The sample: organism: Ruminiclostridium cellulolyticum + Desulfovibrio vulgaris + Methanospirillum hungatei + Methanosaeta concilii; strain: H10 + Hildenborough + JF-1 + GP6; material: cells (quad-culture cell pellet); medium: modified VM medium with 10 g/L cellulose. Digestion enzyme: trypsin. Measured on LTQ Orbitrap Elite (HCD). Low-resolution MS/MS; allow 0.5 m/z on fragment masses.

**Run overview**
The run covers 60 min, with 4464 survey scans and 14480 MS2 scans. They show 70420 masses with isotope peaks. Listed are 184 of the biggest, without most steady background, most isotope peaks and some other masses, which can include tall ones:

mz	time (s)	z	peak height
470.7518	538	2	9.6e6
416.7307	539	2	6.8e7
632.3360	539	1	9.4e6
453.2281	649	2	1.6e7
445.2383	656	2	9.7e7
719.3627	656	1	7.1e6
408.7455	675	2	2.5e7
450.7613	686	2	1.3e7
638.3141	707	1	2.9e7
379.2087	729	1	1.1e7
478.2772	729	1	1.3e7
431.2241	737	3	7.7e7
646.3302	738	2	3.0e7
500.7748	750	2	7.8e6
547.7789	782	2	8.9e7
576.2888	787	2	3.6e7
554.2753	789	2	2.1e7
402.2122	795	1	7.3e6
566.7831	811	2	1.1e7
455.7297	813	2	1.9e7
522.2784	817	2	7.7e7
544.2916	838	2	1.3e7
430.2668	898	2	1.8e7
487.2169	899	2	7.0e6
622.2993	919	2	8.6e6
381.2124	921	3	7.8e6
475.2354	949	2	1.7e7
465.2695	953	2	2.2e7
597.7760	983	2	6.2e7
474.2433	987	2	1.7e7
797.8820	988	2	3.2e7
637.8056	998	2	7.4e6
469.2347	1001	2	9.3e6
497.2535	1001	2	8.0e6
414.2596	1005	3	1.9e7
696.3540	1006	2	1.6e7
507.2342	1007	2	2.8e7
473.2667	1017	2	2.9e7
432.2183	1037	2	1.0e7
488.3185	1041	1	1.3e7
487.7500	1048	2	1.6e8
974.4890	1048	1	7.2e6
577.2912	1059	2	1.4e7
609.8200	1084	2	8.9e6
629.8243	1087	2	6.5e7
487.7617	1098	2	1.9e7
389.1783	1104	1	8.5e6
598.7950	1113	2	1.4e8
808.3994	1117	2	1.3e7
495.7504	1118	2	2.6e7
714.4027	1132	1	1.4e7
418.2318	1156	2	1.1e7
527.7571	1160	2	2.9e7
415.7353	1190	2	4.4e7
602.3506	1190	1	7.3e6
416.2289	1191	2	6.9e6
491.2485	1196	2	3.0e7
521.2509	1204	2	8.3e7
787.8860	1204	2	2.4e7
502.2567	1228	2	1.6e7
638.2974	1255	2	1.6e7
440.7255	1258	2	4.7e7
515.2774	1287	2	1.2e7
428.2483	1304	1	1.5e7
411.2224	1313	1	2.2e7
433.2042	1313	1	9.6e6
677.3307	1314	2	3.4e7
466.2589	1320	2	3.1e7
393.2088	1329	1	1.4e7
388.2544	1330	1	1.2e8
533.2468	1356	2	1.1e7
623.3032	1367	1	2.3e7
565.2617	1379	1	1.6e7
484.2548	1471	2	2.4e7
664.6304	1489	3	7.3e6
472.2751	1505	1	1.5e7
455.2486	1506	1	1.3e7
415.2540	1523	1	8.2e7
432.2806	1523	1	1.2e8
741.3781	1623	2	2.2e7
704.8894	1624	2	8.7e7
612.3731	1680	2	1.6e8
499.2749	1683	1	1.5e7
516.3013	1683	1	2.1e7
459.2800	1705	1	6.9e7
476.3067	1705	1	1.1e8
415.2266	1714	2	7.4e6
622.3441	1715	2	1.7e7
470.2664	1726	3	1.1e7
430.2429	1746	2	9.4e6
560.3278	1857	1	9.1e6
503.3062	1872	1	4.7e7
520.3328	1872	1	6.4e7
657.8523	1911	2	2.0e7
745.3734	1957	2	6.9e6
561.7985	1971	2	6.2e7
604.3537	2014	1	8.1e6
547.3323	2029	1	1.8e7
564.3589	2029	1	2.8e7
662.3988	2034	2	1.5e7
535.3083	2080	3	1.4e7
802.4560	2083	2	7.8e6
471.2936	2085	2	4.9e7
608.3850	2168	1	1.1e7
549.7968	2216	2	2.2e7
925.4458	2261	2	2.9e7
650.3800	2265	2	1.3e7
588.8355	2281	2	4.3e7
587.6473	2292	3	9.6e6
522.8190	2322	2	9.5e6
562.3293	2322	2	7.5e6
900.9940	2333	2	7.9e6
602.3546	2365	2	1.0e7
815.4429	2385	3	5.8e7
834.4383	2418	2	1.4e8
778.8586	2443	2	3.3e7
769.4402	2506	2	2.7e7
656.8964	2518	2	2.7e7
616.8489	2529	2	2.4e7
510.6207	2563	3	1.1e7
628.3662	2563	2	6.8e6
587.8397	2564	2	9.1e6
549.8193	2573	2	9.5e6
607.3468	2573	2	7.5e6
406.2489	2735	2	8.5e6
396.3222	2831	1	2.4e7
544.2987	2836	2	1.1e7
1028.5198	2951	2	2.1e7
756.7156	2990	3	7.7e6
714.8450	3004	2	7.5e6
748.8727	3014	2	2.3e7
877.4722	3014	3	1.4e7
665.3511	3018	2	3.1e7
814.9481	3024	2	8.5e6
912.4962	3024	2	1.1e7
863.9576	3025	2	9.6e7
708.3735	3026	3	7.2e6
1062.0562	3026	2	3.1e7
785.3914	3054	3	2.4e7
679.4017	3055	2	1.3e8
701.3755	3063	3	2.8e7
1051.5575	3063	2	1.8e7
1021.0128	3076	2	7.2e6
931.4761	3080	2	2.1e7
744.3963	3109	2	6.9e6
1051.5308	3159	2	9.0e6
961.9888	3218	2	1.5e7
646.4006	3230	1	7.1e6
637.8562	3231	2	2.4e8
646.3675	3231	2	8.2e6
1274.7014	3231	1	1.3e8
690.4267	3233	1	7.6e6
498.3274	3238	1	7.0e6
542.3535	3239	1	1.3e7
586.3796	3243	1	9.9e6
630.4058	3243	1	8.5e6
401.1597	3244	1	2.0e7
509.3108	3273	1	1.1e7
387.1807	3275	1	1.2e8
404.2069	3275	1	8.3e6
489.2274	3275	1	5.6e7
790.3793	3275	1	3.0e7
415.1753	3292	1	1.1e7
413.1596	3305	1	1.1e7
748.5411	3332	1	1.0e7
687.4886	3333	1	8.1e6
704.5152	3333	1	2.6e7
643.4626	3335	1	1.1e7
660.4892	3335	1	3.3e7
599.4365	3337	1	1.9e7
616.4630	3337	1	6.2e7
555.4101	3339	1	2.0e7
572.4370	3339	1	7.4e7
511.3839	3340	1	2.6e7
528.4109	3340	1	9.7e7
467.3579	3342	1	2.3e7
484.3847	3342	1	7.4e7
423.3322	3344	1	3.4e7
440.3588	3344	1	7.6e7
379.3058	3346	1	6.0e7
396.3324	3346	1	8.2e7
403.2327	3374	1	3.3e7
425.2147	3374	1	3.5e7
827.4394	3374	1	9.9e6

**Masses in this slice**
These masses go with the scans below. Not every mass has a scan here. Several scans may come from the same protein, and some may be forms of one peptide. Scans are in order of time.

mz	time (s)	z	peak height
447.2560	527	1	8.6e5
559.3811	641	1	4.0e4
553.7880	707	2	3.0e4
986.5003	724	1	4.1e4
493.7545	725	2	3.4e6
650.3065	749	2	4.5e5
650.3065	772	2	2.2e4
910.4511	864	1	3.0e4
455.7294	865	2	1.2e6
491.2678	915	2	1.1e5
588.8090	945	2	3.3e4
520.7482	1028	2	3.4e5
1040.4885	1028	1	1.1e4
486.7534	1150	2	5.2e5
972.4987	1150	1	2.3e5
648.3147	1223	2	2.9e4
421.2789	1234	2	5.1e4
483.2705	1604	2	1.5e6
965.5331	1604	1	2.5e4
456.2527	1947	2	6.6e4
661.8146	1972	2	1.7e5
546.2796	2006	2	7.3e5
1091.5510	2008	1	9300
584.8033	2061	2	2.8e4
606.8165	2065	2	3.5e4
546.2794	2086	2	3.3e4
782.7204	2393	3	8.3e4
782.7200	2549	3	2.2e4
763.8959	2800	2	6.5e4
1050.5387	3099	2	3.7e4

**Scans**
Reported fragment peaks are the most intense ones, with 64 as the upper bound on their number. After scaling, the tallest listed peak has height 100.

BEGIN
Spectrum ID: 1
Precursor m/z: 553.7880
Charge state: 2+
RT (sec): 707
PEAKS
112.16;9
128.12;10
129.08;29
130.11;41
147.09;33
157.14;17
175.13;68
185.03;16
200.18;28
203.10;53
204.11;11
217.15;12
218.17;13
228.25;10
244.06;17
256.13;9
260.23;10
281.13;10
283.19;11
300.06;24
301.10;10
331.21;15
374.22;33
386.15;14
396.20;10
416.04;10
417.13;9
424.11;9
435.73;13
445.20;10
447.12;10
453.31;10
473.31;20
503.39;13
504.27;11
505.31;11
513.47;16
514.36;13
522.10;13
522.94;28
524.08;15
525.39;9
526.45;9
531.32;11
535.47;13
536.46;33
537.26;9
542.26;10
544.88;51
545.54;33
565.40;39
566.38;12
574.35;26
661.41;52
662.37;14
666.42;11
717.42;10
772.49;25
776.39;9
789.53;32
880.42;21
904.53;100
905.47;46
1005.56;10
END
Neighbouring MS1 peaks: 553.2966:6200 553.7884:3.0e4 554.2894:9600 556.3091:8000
Match: TTDQSTVNIK
Est. probability: 0.99
Protein: cellulase (Ccel_1809, B8I316)
Identified fragments: 147.09 [y1]; 260.23 [y2]; 374.22 [y3]; 473.31 [y4]; 574.35 [y5]; 661.41 [y6]; 331.21 [y6^2+]; 789.53 [y7]; 904.53 [y8]; 1005.56 [y9]; 503.39 [y9^2+]; 203.10 [b2]; 129.08 [y1-18]; 130.11 [y1-17]; 185.03 [b2-18]; 300.06 [b3-18]; 175.13 [a2]; 544.88 [precursor-18^2+]; 662.37 [y6 13C]; 905.47 [y8 13C]

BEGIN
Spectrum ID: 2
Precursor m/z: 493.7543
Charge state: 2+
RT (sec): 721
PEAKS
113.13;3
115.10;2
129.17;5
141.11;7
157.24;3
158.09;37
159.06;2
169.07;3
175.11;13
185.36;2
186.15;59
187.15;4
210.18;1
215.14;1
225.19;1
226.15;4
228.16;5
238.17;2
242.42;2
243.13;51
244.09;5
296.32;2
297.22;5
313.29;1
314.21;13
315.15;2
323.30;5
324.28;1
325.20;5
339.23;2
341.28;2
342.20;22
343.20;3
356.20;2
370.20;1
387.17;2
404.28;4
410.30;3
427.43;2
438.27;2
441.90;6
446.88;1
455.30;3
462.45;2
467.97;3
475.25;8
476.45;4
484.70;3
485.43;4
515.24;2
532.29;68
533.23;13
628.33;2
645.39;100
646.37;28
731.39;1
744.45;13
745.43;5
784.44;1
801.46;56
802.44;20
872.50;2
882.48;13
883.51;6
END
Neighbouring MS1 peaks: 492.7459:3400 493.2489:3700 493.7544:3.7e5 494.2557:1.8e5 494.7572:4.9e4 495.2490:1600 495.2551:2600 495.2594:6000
Match: NAGVLGANDR
Est. probability: 0.99
Protein: cellulase (Ccel_2017, B8I3M0)
Identified fragments: 175.11 [y1]; 404.28 [y3]; 475.25 [y4]; 532.29 [y5]; 645.39 [y6]; 323.30 [y6^2+]; 744.45 [y7]; 801.46 [y8]; 872.50 [y9]; 186.15 [b2]; 243.13 [b3]; 342.20 [b4]; 455.30 [b5]; 157.24 [y1-18]; 515.24 [y5-17]; 628.33 [y6-17]; 169.07 [b2-17]; 226.15 [b3-17]; 325.20 [b4-17]; 438.27 [b5-17]; 158.09 [a2]; 314.21 [a4]; 533.23 [y5 13C]; 646.37 [y6 13C]; 745.43 [y7 13C]; 802.44 [y8 13C]

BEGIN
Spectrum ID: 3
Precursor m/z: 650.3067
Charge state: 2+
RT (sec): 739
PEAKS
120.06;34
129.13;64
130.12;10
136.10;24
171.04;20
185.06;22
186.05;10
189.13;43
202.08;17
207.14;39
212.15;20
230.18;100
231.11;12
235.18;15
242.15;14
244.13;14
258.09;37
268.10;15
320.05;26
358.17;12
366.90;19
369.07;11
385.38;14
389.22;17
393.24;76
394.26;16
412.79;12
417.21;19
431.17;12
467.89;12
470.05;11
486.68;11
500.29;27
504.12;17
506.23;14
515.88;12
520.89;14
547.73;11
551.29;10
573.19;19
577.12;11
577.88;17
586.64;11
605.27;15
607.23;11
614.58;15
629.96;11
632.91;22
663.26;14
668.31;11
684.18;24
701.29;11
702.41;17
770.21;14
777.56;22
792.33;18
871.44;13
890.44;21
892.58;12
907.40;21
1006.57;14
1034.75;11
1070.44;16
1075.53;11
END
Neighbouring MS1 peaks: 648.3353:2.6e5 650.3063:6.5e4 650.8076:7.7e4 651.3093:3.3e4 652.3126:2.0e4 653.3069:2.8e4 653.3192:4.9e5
Match: TKYPSTVDNSST
Est. probability: 0.99
Protein: cellulase (Ccel_1809, B8I316)
Identified fragments: 120.06 [y1]; 207.14 [y2]; 907.40 [y9]; 1070.44 [y10]; 230.18 [b2]; 393.24 [b3]; 777.56 [b7]; 892.58 [b8]; 1006.57 [b9]; 189.13 [y2-18]; 506.23 [y5-17]; 605.27 [y6-17]; 792.33 [y8-18]; 890.44 [y9-17]; 212.15 [b2-18]; 1075.53 [b10-18]; 202.08 [a2]; 136.10 [imm. Y]; 394.26 [b3 13C]

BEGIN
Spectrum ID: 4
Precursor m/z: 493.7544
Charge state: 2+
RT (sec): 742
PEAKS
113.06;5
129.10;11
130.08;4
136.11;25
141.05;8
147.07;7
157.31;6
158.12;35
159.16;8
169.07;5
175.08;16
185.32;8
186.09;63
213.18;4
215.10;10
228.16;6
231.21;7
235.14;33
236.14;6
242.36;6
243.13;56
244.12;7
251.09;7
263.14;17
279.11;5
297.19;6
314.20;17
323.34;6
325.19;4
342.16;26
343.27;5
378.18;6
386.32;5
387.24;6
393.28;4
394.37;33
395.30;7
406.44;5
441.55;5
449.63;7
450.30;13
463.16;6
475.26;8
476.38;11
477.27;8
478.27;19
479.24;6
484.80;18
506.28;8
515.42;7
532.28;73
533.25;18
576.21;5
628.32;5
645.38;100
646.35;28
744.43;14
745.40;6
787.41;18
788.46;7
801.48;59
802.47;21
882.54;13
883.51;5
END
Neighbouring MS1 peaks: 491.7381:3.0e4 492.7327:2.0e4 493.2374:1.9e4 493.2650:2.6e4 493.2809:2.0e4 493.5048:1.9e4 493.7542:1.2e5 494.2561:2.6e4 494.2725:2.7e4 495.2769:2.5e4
Same precursor as scan 2 and at about the same time. The peaks in common include that scan's b4, y1, y4, y5, y6, y6^2+, y7 and y8.
Match: NAGVLGANDR
Est. probability: 0.99
Protein: cellulase (Ccel_2017, B8I3M0)
Identified fragments: 175.08 [y1]; 475.26 [y4]; 532.28 [y5]; 645.38 [y6]; 323.34 [y6^2+]; 744.43 [y7]; 801.48 [y8]; 186.09 [b2]; 243.13 [b3]; 342.16 [b4]; 387.24 [y3-17]; 628.32 [y6-17]; 169.07 [b2-17]; 325.19 [b4-17]; 158.12 [a2]; 215.10 [a3]; 314.20 [a4]; 484.80 [precursor-18^2+]; 533.25 [y5 13C]; 646.35 [y6 13C]; 745.40 [y7 13C]; 802.47 [y8 13C]

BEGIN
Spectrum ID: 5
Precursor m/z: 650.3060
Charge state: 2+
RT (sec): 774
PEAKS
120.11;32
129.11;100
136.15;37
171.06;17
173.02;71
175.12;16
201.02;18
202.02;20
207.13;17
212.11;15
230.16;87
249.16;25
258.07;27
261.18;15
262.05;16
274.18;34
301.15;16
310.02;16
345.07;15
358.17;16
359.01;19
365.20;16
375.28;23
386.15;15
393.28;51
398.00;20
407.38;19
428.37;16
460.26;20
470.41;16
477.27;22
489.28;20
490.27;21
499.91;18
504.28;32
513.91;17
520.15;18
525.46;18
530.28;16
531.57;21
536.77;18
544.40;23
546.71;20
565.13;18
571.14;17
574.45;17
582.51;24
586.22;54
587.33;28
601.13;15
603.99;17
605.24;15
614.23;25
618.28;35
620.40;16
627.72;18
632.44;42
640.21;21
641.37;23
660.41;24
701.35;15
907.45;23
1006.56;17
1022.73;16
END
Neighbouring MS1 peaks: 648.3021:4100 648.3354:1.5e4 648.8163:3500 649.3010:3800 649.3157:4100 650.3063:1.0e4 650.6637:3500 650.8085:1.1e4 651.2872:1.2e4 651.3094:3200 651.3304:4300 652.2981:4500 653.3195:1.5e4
The same precursor as scan 3. Shared peaks include that scan's b2, b3, b9, y1, y2 and y9.
Match: TKYPSTVDNSST
Est. probability: 0.99
Protein: cellulase (Ccel_1809, B8I316)
Identified fragments: 120.11 [y1]; 207.13 [y2]; 907.45 [y9]; 230.16 [b2]; 393.28 [b3]; 490.27 [b4]; 1006.56 [b9]; 212.11 [b2-18]; 375.28 [b3-18]; 660.41 [b6-18]; 365.20 [a3]; 641.37 [precursor-18^2+]; 136.15 [imm. Y]

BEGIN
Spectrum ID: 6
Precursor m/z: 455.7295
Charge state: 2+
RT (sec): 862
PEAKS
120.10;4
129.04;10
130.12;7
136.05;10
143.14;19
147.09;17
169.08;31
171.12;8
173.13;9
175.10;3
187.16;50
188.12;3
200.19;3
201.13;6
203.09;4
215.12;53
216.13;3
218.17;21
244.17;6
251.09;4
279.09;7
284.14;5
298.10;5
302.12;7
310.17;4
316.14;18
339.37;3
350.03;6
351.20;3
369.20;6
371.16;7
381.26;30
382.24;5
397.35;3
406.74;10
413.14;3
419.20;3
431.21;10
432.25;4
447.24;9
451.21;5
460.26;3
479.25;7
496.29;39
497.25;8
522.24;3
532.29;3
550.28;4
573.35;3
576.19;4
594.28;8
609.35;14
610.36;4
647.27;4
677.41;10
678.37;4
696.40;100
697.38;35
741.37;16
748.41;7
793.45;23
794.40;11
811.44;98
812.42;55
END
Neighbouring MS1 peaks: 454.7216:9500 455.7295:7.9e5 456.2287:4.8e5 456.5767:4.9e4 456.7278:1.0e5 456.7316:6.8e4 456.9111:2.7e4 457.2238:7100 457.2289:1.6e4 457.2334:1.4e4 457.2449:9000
Match: VDSIDYAK
Est. probability: 0.99
Protein: cellulase (Ccel_1809, B8I316)
Identified fragments: 147.09 [y1]; 218.17 [y2]; 381.26 [y3]; 496.29 [y4]; 609.35 [y5]; 696.40 [y6]; 811.44 [y7]; 215.12 [b2]; 302.12 [b3]; 129.04 [y1-18]; 200.19 [y2-18]; 201.13 [y2-17]; 479.25 [y4-17]; 793.45 [y7-18]; 284.14 [b3-18]; 187.16 [a2]; 136.05 [imm. Y]; 382.24 [y3 13C]; 497.25 [y4 13C]; 610.36 [y5 13C]; 697.38 [y6 13C]; 812.42 [y7 13C]

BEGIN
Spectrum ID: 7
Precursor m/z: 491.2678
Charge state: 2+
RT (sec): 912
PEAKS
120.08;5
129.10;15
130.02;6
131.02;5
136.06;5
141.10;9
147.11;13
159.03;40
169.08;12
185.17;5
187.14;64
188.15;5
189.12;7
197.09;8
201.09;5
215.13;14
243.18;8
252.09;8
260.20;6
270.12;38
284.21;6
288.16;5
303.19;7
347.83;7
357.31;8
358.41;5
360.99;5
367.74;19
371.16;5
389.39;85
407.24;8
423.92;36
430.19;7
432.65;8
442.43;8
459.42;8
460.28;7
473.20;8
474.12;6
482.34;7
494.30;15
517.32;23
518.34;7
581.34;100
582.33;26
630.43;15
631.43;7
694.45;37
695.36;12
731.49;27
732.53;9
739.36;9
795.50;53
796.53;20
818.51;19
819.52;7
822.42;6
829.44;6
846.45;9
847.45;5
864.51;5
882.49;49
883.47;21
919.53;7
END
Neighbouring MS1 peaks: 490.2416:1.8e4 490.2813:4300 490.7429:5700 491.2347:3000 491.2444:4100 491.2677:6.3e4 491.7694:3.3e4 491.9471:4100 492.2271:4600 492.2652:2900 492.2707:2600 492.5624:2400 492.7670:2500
Match: VSTISSM[Oxidation]LK
Est. probability: 0.99
Protein: LytR/CpsA/Psr regulator C-terminal domain-containing protein (Ccel_1365, B8I1C1)
Identified fragments: 147.11 [y1]; 407.24 [y3]; 494.30 [y4]; 581.34 [y5]; 694.45 [y6]; 347.83 [y6^2+]; 795.50 [y7]; 882.49 [y8]; 187.14 [b2]; 288.16 [b3]; 129.10 [y1-18]; 243.18 [y2-17]; 864.51 [y8-18]; 169.08 [b2-18]; 270.12 [b3-18]; 159.03 [a2]; 389.39 [y7-18^2+ or y3-18]; 482.34 [precursor-18^2+]; 582.33 [y5 13C]; 695.36 [y6 13C]; 796.53 [y7 13C]; 883.47 [y8 13C]

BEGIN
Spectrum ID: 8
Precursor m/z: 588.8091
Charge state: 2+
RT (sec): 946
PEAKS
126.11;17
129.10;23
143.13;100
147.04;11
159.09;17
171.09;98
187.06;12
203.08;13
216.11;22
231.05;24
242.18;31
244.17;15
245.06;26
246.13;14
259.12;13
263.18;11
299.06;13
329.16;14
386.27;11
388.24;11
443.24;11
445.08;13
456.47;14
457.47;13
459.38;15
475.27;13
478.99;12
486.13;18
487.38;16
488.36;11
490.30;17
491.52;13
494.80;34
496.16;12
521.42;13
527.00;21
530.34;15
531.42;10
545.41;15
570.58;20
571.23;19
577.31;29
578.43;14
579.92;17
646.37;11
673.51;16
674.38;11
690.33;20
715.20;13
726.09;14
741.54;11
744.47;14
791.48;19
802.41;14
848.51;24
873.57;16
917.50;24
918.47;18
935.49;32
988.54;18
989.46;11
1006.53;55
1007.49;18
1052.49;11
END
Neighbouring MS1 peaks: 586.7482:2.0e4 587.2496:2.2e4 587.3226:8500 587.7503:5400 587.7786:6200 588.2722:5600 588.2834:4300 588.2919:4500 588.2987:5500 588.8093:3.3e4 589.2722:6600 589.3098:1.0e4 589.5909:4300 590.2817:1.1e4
Match: AVASGTISKVED
Est. probability: 0.99
Protein: Peptidase M23 (Ccel_0282, B8I589)
Identified fragments: 263.18 [y2]; 490.30 [y4]; 577.31 [y5]; 690.33 [y6]; 791.48 [y7]; 848.51 [y8]; 935.49 [y9]; 1006.53 [y10]; 171.09 [b2]; 242.18 [b3]; 329.16 [b4]; 386.27 [b5]; 487.38 [b6]; 245.06 [y2-18]; 917.50 [y9-18]; 988.54 [y10-18]; 494.80 [y10-18^2+]; 143.13 [a2]; 579.92 [precursor-18^2+]; 578.43 [y5 13C]; 1007.49 [y10 13C]

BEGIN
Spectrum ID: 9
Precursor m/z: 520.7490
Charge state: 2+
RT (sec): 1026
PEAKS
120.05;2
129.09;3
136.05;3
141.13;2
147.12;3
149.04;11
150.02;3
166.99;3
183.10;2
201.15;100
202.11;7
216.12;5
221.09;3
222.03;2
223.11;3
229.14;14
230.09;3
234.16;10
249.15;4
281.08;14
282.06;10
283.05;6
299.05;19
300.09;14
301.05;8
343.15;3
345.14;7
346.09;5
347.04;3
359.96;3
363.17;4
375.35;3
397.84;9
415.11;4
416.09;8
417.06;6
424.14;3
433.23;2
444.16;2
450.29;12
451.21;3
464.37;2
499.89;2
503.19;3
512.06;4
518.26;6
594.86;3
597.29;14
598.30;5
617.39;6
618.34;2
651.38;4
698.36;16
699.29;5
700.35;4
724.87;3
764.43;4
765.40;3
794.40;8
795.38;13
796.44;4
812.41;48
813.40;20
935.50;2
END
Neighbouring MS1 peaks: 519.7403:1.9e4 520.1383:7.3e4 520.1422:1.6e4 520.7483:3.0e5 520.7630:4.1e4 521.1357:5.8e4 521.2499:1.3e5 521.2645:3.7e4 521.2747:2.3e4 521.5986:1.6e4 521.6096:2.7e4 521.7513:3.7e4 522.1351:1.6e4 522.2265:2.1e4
Match: DINTFSESK
Est. probability: 0.99
Protein: Peptidase M23 (Ccel_0282, B8I589)
Identified fragments: 147.12 [y1]; 234.16 [y2]; 363.17 [y3]; 450.29 [y4]; 597.29 [y5]; 299.05 [y5^2+]; 698.36 [y6]; 812.41 [y7]; 229.14 [b2]; 343.15 [b3]; 444.16 [b4]; 129.09 [y1-18]; 216.12 [y2-18]; 433.23 [y4-17]; 794.40 [y7-18]; 795.38 [y7-17]; 397.84 [y7-18^2+]; 201.15 [a2]; 120.05 [imm. F]; 451.21 [y4 13C]; 598.30 [y5 13C]; 699.29 [y6 13C]; 796.44 [y7-17 13C]; 813.40 [y7 13C]

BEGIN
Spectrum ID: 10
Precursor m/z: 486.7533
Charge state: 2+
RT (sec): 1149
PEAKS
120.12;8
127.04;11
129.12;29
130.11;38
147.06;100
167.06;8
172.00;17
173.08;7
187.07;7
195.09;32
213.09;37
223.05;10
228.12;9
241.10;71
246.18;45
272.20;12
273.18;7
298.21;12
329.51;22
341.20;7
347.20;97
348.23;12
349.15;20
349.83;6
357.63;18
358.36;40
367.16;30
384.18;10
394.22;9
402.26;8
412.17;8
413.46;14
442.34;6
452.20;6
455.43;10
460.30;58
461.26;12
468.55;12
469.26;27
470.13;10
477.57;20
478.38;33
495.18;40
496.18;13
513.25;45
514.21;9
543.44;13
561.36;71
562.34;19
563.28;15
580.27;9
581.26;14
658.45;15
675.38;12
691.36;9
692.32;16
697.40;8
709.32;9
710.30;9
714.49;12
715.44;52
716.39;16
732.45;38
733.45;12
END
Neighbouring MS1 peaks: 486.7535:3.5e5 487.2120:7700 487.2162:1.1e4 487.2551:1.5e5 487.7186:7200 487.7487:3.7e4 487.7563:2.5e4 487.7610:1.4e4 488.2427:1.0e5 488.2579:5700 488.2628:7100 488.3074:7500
Match: [Gln->pyro-Glu]-QEGNTLTVK
Est. probability: 0.99
Protein: S-layer domain protein (Ccel_3397, B8I1Q0)
Identified fragments: 147.06 [y1]; 246.18 [y2]; 347.20 [y3]; 460.30 [y4]; 561.36 [y5]; 675.38 [y6]; 732.45 [y7]; 241.10 [b2]; 298.21 [b3]; 412.17 [b4]; 513.25 [b5]; 129.12 [y1-18]; 228.12 [y2-18]; 442.34 [y4-18]; 223.05 [b2-18]; 394.22 [b4-18]; 495.18 [b5-18]; 709.32 [b7-18]; 213.09 [a2]; 384.18 [a4]; 461.26 [y4 13C]; 514.21 [b5 13C]; 562.34 [y5 13C]; 733.45 [y7 13C]

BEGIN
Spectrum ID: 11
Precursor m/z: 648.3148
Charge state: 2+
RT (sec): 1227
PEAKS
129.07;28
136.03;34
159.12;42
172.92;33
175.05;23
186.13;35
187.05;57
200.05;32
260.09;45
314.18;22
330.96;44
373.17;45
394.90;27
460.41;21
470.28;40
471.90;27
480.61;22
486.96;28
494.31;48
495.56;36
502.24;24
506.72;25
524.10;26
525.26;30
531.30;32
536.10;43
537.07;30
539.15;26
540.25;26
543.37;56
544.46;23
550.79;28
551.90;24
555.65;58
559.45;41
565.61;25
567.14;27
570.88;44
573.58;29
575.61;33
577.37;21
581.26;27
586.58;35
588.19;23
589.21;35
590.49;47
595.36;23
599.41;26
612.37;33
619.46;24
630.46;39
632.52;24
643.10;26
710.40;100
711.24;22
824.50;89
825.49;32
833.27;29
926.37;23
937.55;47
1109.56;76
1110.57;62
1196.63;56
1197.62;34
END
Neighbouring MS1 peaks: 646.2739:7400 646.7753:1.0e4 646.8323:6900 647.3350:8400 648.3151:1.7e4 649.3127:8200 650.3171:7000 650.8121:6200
Match: VSGDLNSEYGVR
Est. probability: 0.99
Protein: S-layer domain protein (Ccel_3397, B8I1Q0)
Identified fragments: 175.05 [y1]; 494.31 [y4]; 710.40 [y6]; 824.50 [y7]; 937.55 [y8]; 1109.56 [y10]; 1196.63 [y11]; 187.05 [b2]; 314.18 [y3-17]; 460.41 [y8-18^2+]; 159.12 [a2]; 136.03 [imm. Y]; 711.24 [y6 13C]; 825.49 [y7 13C]; 1110.57 [y10 13C]; 1197.62 [y11 13C]

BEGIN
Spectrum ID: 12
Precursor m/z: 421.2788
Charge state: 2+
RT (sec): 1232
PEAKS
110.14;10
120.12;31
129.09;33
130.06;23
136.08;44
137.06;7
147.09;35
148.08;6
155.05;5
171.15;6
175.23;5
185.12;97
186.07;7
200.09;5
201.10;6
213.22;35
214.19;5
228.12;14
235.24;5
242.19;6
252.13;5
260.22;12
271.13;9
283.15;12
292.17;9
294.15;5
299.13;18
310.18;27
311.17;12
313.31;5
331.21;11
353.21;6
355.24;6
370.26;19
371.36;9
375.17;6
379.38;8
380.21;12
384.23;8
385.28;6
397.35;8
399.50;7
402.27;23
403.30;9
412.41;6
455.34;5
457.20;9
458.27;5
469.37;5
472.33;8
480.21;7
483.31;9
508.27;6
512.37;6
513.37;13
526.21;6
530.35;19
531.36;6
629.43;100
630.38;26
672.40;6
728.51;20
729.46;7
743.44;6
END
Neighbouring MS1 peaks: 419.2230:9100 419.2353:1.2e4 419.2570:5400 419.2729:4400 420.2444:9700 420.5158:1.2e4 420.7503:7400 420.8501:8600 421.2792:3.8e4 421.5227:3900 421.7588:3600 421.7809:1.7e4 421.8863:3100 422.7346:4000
Match: LVVQAALK
Est. probability: 0.99
Protein: S-layer domain protein (Ccel_3397, B8I1Q0)
Identified fragments: 147.09 [y1]; 260.22 [y2]; 331.21 [y3]; 402.27 [y4]; 530.35 [y5]; 629.43 [y6]; 728.51 [y7]; 213.22 [b2]; 129.09 [y1-18]; 242.19 [y2-18]; 313.31 [y3-18]; 384.23 [y4-18]; 512.37 [y5-18]; 513.37 [y5-17]; 294.15 [b3-18]; 185.12 [a2]; 483.31 [a5]; 531.36 [y5 13C]; 630.38 [y6 13C]; 729.46 [y7 13C]

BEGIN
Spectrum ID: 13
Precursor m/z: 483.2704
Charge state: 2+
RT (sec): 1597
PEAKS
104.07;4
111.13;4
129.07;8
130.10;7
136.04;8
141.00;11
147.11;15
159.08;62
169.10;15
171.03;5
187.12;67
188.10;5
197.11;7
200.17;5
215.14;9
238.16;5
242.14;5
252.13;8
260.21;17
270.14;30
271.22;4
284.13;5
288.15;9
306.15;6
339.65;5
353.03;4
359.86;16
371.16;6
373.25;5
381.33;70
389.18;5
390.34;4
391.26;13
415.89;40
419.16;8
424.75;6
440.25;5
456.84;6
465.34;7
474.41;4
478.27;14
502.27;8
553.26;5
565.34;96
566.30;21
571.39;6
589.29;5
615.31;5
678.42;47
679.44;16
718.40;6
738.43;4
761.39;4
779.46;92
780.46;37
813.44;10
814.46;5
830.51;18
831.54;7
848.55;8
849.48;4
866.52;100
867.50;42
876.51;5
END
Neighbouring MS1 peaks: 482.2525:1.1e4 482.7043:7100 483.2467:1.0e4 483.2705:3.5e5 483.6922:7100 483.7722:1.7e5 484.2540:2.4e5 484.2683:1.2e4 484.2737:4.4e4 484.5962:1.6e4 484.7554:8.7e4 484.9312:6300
Relative to scan 7, this peptide measures about 15.99 Da lighter. The peaks in common include scan 7's b2, b3 and y1. Moved by the same mass: scan 7's y3 to 391.26, y4 to 478.27, y5 to 565.34, y6 to 678.42, y7 to 779.46.
Match: VSTISSMLK
Est. probability: 0.99
Protein: LytR/CpsA/Psr regulator C-terminal domain-containing protein (Ccel_1365, B8I1C1)
Identified fragments: 147.11 [y1]; 391.26 [y3]; 478.27 [y4]; 565.34 [y5]; 678.42 [y6]; 779.46 [y7]; 866.52 [y8]; 187.12 [b2]; 288.15 [b3]; 129.07 [y1-18]; 242.14 [y2-18]; 761.39 [y7-18]; 848.55 [y8-18]; 169.10 [b2-18]; 270.14 [b3-18]; 159.08 [a2]; 260.21 [y2 or a3]; 474.41 [precursor-18^2+]; 104.07 [imm. M]; 566.30 [y5 13C]; 679.44 [y6 13C]; 780.46 [y7 13C]; 867.50 [y8 13C]

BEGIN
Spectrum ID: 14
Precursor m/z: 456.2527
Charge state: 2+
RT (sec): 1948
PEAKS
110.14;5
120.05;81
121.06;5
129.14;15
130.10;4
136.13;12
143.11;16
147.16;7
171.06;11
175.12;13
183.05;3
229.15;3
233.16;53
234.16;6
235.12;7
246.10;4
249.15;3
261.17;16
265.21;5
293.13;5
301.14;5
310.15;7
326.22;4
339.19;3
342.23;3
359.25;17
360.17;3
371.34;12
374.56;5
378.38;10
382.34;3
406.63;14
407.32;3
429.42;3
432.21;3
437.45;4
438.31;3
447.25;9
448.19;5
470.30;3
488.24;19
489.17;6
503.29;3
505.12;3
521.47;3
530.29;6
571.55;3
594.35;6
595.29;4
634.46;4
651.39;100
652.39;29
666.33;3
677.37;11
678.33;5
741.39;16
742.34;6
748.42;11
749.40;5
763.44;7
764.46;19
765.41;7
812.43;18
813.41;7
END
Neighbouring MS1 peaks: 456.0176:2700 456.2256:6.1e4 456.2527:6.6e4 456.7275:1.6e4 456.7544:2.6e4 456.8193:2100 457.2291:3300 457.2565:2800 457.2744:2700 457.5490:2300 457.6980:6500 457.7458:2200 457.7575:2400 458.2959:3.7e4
Match: FLYELAR
Est. probability: 0.90
Other candidates: LFYNLNK (prob. 0.05)
The fragments do not clearly separate these candidates.
Identified fragments for the leading candidate: 175.12 [y1]; 246.10 [y2]; 359.25 [y3]; 488.24 [y4]; 651.39 [y5]; 326.22 [y5^2+]; 764.46 [y6]; 261.17 [b2]; 666.33 [b5]; 229.15 [y2-17]; 342.23 [y3-17]; 470.30 [y4-18]; 233.16 [a2]; 447.25 [precursor-18^2+]; 136.13 [imm. Y]; 360.17 [y3 13C]; 489.17 [y4 13C]; 652.39 [y5 13C]; 765.41 [y6 13C]

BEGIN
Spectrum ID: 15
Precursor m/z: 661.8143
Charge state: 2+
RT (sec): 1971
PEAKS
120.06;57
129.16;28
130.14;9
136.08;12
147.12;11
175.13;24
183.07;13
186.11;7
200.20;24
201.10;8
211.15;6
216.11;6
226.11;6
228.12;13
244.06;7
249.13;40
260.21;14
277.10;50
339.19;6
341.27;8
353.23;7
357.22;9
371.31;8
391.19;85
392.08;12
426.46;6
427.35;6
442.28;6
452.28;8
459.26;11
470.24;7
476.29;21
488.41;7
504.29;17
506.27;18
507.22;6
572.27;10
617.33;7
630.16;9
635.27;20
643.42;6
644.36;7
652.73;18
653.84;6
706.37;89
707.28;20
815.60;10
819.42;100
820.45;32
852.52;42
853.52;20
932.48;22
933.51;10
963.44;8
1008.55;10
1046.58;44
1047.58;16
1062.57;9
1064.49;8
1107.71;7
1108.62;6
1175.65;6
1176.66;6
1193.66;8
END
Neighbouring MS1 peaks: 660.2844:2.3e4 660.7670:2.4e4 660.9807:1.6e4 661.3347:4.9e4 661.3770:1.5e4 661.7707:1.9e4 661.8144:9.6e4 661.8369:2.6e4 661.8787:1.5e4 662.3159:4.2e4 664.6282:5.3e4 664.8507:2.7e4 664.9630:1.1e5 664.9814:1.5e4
Match: FENILAEDTDR
Est. probability: 0.99
Protein: TPR repeat-containing protein (Ccel_3444, B8I1U7)
Identified fragments: 175.13 [y1]; 506.27 [y4]; 635.27 [y5]; 706.37 [y6]; 819.42 [y7]; 1046.58 [y9]; 1175.65 [y10]; 277.10 [b2]; 504.29 [b4]; 249.13 [a2]; 476.29 [a4]; 391.19 [y3 or b3]; 932.48 [y8 or b8]; 652.73 [precursor-18^2+]; 507.22 [y4 13C]; 707.28 [y6 13C]; 820.45 [y7 13C]; 1047.58 [y9 13C]

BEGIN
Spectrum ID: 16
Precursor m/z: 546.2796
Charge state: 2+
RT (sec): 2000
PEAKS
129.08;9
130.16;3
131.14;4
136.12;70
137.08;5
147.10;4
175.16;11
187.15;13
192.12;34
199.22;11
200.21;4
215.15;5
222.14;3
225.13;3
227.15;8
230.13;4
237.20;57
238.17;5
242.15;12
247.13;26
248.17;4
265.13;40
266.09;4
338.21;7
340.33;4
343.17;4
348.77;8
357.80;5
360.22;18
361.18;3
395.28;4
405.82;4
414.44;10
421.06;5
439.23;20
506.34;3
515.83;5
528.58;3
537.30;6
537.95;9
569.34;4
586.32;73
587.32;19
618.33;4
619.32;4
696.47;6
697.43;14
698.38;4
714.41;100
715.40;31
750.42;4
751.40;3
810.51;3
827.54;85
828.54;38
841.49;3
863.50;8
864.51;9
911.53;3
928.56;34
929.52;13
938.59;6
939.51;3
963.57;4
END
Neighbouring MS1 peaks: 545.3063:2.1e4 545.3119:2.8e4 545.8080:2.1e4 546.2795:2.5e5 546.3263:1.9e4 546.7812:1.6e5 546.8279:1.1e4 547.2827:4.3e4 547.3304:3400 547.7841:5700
Match: YTIQFTYR
Est. probability: 0.99
Protein: cellulase (Ccel_1809, B8I316)
Identified fragments: 175.16 [y1]; 338.21 [y2]; 439.23 [y3]; 586.32 [y4]; 714.41 [y5]; 357.80 [y5^2+]; 827.54 [y6]; 414.44 [y6^2+]; 928.56 [y7]; 265.13 [b2]; 506.34 [b4]; 569.34 [y4-17]; 696.47 [y5-18]; 697.43 [y5-17]; 810.51 [y6-17]; 911.53 [y7-17]; 247.13 [b2-18]; 360.22 [b3-18]; 237.20 [a2]; 537.30 [precursor-18^2+]; 587.32 [y4 13C]; 698.38 [y5-17 13C]; 715.40 [y5 13C]; 828.54 [y6 13C]; 929.52 [y7 13C]

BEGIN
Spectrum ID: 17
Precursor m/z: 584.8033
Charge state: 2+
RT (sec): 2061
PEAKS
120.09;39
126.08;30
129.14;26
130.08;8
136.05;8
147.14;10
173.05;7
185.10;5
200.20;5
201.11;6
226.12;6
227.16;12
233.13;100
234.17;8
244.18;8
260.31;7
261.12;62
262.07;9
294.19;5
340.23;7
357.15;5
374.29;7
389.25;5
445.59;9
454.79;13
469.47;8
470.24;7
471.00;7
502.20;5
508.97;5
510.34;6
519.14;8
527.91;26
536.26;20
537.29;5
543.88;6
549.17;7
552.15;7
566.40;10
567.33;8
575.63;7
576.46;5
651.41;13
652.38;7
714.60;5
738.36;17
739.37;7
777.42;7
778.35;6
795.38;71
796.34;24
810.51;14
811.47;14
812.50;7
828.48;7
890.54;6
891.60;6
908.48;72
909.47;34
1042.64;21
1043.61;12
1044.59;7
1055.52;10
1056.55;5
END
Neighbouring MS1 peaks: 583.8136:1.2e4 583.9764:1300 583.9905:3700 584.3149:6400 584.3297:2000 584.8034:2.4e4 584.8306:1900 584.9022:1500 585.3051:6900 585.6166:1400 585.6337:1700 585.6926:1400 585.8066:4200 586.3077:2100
Match: LFLGSDNQFK
Est. probability: 0.99
Protein: S-layer domain protein (Ccel_3397, B8I1Q0)
Identified fragments: 147.14 [y1]; 294.19 [y2]; 536.26 [y4]; 651.41 [y5]; 738.36 [y6]; 795.38 [y7]; 908.48 [y8]; 454.79 [y8^2+]; 1055.52 [y9]; 261.12 [b2]; 374.29 [b3]; 129.14 [y1-18]; 777.42 [y7-18]; 890.54 [y8-18]; 244.18 [b2-17]; 233.13 [a2]; 120.09 [imm. F]; 537.29 [y4 13C]; 652.38 [y5 13C]; 739.37 [y6 13C]; 796.34 [y7 13C]; 909.47 [y8 13C]; 1056.55 [y9 13C]

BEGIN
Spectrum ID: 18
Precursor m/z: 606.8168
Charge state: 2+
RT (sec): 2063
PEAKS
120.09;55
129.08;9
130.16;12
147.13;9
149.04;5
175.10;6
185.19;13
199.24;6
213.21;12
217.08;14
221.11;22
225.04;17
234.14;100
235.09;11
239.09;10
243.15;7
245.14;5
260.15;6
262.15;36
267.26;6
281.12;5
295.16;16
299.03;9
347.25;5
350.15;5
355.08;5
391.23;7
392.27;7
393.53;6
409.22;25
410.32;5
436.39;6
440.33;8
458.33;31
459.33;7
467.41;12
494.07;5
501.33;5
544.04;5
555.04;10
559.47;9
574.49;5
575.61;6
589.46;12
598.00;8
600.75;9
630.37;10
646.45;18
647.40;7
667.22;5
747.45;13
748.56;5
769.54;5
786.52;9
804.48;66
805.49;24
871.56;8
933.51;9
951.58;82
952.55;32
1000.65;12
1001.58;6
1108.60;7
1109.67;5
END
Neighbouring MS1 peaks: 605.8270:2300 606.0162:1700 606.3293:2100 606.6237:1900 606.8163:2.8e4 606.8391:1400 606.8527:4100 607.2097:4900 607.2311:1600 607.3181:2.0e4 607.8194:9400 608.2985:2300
Match: NFFGTSTPTIK
Est. probability: 0.99
Protein: cellulase (Ccel_2017, B8I3M0)
Identified fragments: 147.13 [y1]; 260.15 [y2]; 458.33 [y4]; 559.47 [y5]; 646.45 [y6]; 747.45 [y7]; 804.48 [y8]; 951.58 [y9]; 262.15 [b2]; 409.22 [b3]; 129.08 [y1-18]; 130.16 [y1-17]; 243.15 [y2-17]; 440.33 [y4-18]; 786.52 [y8-18]; 933.51 [y9-18]; 467.41 [y9-18^2+]; 245.14 [b2-17]; 391.23 [b3-18]; 392.27 [b3-17]; 234.14 [a2]; 598.00 [precursor-18^2+]; 120.09 [imm. F]; 410.32 [b3 13C]; 459.33 [y4 13C]; 647.40 [y6 13C]; 748.56 [y7 13C]; 805.49 [y8 13C]; 952.55 [y9 13C]

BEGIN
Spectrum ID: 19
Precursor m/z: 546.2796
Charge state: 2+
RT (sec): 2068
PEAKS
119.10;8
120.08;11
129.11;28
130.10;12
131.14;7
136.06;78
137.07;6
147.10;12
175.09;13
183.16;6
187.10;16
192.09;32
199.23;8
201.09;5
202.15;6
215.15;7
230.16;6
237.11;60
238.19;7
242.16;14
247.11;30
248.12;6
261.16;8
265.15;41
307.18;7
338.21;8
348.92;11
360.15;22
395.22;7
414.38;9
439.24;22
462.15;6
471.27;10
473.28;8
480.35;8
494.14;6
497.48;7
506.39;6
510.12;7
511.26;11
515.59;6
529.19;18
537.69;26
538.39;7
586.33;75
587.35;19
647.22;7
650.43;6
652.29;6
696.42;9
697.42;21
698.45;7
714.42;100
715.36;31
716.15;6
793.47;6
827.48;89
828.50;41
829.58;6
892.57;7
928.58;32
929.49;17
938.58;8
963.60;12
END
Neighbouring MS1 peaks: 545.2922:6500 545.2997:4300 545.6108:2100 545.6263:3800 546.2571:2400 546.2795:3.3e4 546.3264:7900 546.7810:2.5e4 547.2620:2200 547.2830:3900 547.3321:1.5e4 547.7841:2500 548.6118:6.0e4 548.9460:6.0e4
The same precursor as scan 16. The peaks in common include that scan's y1, y2, y3, y4, y5, y6, y6^2+ and y7.
Match: YTIQFTYR
Est. probability: 0.99
Protein: cellulase (Ccel_1809, B8I316)
Identified fragments: 175.09 [y1]; 338.21 [y2]; 439.24 [y3]; 586.33 [y4]; 714.42 [y5]; 827.48 [y6]; 414.38 [y6^2+]; 928.58 [y7]; 265.15 [b2]; 506.39 [b4]; 696.42 [y5-18]; 697.42 [y5-17]; 348.92 [y5-18^2+]; 247.11 [b2-18]; 360.15 [b3-18]; 237.11 [a2]; 120.08 [imm. F]; 587.35 [y4 13C]; 698.45 [y5-17 13C]; 715.36 [y5 13C]; 828.50 [y6 13C]; 929.49 [y7 13C]

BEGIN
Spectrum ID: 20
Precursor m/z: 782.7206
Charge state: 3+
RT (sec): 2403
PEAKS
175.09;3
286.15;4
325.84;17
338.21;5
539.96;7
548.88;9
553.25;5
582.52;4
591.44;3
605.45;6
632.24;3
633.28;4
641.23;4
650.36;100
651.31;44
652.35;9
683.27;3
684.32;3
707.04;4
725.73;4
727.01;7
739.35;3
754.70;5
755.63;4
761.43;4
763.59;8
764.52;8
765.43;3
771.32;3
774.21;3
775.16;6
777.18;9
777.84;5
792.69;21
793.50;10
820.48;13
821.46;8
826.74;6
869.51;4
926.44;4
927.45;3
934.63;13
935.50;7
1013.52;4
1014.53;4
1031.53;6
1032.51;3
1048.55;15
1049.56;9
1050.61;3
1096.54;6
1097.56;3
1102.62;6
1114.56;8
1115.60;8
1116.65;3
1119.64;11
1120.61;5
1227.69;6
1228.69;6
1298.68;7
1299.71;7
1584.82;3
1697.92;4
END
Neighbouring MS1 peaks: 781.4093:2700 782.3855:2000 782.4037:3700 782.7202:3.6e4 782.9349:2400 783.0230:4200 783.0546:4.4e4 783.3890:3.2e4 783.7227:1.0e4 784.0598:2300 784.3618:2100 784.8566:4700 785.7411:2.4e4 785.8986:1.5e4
Match: FRDYTVSGSTLANNGIPSQYR
Est. probability: 0.99
Protein: cellulase (Ccel_2017, B8I3M0)
Identified fragments: 175.09 [y1]; 338.21 [y2]; 553.25 [y4]; 650.36 [y5]; 325.84 [y5^2+]; 763.59 [y6]; 820.48 [y7]; 934.63 [y8]; 1048.55 [y9]; 1119.64 [y10]; 739.35 [y14^2+]; 683.27 [b5]; 869.51 [b7]; 926.44 [b8]; 1013.52 [b9]; 1114.56 [b10]; 1227.69 [b11]; 1298.68 [b12]; 707.04 [b13^2+]; 792.69 [b15^2+]; 633.28 [y5-17]; 1031.53 [y9-17]; 1102.62 [y10-17]; 286.15 [b2-18]; 1096.54 [b10-18]; 548.88 [b10-18^2+]; 605.45 [b11-18^2+]; 777.18 [precursor-18^3+]; 651.31 [y5 13C]; 821.46 [y7 13C]; 927.45 [b8 13C]; 935.50 [y8 13C]; 1032.51 [y9-17 13C]; 1049.56 [y9 13C]; 1120.61 [y10 13C]; 1228.69 [b11 13C]; 1299.71 [b12 13C]

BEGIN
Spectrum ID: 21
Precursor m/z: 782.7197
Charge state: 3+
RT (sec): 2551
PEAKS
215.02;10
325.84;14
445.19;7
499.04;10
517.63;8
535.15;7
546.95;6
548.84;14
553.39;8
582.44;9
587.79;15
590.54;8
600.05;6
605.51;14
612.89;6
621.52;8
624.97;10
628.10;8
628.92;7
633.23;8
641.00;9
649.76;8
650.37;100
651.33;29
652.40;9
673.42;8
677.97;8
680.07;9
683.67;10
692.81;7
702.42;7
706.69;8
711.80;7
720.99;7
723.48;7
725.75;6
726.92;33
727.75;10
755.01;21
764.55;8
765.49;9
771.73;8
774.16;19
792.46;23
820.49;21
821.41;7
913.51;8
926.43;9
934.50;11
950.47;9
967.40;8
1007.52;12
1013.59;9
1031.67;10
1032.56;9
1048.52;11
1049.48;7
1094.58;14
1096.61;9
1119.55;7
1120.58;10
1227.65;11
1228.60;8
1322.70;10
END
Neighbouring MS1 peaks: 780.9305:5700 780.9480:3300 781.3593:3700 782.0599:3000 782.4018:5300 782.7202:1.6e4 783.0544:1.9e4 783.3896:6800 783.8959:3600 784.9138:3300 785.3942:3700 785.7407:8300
The same precursor as scan 20, but 2 min later. The peaks in common include that scan's b15^2+, y4, y5, y5^2+, y7, y8, y9 and y10.
Match: FRDYTVSGSTLANNGIPSQYR
Est. probability: 0.99
Protein: cellulase (Ccel_2017, B8I3M0)
Identified fragments: 553.39 [y4]; 650.37 [y5]; 325.84 [y5^2+]; 820.49 [y7]; 934.50 [y8]; 1048.52 [y9]; 1119.55 [y10]; 582.44 [b4]; 926.43 [b8]; 1013.59 [b9]; 1227.65 [b11]; 649.76 [b12^2+]; 792.46 [b15^2+]; 774.16 [y15-18^2+]; 765.49 [b6-17]; 548.84 [b10-18^2+]; 605.51 [b11-18^2+]; 641.00 [b12-18^2+]; 755.01 [b14-18^2+]; 651.33 [y5 13C]; 821.41 [y7 13C]; 1049.48 [y9 13C]; 1228.60 [b11 13C]

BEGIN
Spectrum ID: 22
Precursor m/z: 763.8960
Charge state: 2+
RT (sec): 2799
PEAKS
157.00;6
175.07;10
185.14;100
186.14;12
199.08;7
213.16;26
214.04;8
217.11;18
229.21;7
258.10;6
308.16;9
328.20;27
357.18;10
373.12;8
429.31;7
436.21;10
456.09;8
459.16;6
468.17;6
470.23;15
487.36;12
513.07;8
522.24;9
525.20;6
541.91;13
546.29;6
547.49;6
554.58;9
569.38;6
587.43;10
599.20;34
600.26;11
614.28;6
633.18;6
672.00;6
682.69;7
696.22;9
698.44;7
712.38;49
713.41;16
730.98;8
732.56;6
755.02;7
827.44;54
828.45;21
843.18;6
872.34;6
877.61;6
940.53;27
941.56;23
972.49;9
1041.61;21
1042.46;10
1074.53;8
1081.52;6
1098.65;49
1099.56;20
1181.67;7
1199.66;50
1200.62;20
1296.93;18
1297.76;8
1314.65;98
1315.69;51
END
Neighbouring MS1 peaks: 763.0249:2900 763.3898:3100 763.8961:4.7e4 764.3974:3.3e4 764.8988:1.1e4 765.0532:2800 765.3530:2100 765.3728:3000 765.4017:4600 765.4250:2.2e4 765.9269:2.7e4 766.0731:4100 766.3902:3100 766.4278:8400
Match: VIDTGTLDIYFNR
Est. probability: 0.99
Protein: S-layer domain protein (Ccel_3397, B8I1Q0)
Identified fragments: 175.07 [y1]; 436.21 [y3]; 599.20 [y4]; 712.38 [y5]; 827.44 [y6]; 940.53 [y7]; 1041.61 [y8]; 1098.65 [y9]; 1199.66 [y10]; 1314.65 [y11]; 213.16 [b2]; 328.20 [b3]; 429.31 [b4]; 587.43 [b6]; 1081.52 [y9-17]; 1181.67 [y10-18]; 468.17 [b5-18]; 569.38 [b6-18]; 185.14 [a2]; 755.02 [precursor-18^2+]; 600.26 [y4 13C]; 713.41 [y5 13C]; 828.45 [y6 13C]; 1042.46 [y8 13C]; 1099.56 [y9 13C]; 1200.62 [y10 13C]; 1315.69 [y11 13C]

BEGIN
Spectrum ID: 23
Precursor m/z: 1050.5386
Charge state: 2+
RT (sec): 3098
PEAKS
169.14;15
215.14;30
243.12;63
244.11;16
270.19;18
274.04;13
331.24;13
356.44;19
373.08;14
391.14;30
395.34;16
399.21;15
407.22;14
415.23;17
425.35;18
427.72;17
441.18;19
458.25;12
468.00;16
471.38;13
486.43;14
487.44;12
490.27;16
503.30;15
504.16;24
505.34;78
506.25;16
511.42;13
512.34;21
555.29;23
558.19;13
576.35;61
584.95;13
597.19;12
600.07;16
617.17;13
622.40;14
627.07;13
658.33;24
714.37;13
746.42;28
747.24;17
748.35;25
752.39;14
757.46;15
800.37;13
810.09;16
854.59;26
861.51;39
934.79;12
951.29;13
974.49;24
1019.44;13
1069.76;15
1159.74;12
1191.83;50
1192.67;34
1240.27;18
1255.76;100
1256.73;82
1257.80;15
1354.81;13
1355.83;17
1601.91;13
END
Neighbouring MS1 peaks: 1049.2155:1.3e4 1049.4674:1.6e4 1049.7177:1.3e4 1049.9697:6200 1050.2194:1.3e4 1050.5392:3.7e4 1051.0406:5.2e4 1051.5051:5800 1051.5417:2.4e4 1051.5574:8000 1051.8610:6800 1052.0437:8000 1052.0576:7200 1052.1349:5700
Match: unassigned

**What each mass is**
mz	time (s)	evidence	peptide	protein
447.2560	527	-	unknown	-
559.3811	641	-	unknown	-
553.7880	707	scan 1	TTDQSTVNIK	cellulase (B8I316)
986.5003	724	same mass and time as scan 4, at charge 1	NAGVLGANDR	cellulase (B8I3M0)
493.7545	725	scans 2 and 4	NAGVLGANDR	cellulase (B8I3M0)
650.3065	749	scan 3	TKYPSTVDNSST	cellulase (B8I316)
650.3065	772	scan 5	TKYPSTVDNSST	cellulase (B8I316)
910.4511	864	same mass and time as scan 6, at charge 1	VDSIDYAK	cellulase (B8I316)
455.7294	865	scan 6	VDSIDYAK	cellulase (B8I316)
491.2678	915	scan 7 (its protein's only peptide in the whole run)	VSTISSM[Oxidation]LK	LytR/CpsA/Psr regulator C-terminal domain-containing protein (B8I1C1) (rests on one peptide)
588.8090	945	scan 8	AVASGTISKVED	Peptidase M23 (B8I589)
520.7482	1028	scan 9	DINTFSESK	Peptidase M23 (B8I589)
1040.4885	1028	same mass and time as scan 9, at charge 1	DINTFSESK	Peptidase M23 (B8I589)
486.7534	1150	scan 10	[Gln->pyro-Glu]-QEGNTLTVK	S-layer domain protein (B8I1Q0)
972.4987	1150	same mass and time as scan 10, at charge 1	[Gln->pyro-Glu]-QEGNTLTVK	S-layer domain protein (B8I1Q0)
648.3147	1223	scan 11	VSGDLNSEYGVR	S-layer domain protein (B8I1Q0)
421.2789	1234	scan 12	LVVQAALK	S-layer domain protein (B8I1Q0)
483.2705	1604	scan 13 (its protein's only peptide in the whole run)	VSTISSMLK	LytR/CpsA/Psr regulator C-terminal domain-containing protein (B8I1C1) (rests on one peptide)
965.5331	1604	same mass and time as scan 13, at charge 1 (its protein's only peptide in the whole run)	VSTISSMLK	LytR/CpsA/Psr regulator C-terminal domain-containing protein (B8I1C1) (rests on one peptide)
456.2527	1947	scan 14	FLYELAR	-
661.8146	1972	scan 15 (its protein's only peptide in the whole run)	FENILAEDTDR	TPR repeat-containing protein (B8I1U7) (rests on one peptide)
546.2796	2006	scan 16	YTIQFTYR	cellulase (B8I316)
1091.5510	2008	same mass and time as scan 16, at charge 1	YTIQFTYR	cellulase (B8I316)
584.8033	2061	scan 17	LFLGSDNQFK	S-layer domain protein (B8I1Q0)
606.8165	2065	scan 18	NFFGTSTPTIK	cellulase (B8I3M0)
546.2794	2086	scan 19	YTIQFTYR	cellulase (B8I316)
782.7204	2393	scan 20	FRDYTVSGSTLANNGIPSQYR	cellulase (B8I3M0)
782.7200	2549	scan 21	FRDYTVSGSTLANNGIPSQYR	cellulase (B8I3M0)
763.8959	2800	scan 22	VIDTGTLDIYFNR	S-layer domain protein (B8I1Q0)
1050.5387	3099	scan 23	unknown	-

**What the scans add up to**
- Scans 1, 3, 5, 6, 16 and 19: 4 peptides of cellulase (Ccel_1809, B8I316). These scans cover residues 61-68, 76-85, 118-129 and 197-204 of its 316 residues.
- Scans 2, 4, 18, 20 and 21: 3 peptides of cellulase (Ccel_2017, B8I3M0). These scans cover residues 59-89 and 230-240 of its 303 residues.
- Scans 8 and 9: 2 peptides of Peptidase M23 (Ccel_0282, B8I589). These scans cover residues 134-142 and 165-176 of its 263 residues.
- Scans 10, 11, 12, 17 and 22: 5 peptides of S-layer domain protein (Ccel_3397, B8I1Q0). These scans cover residues 274-282, 407-418, 553-565, 607-616 and 623-630 of its 760 residues.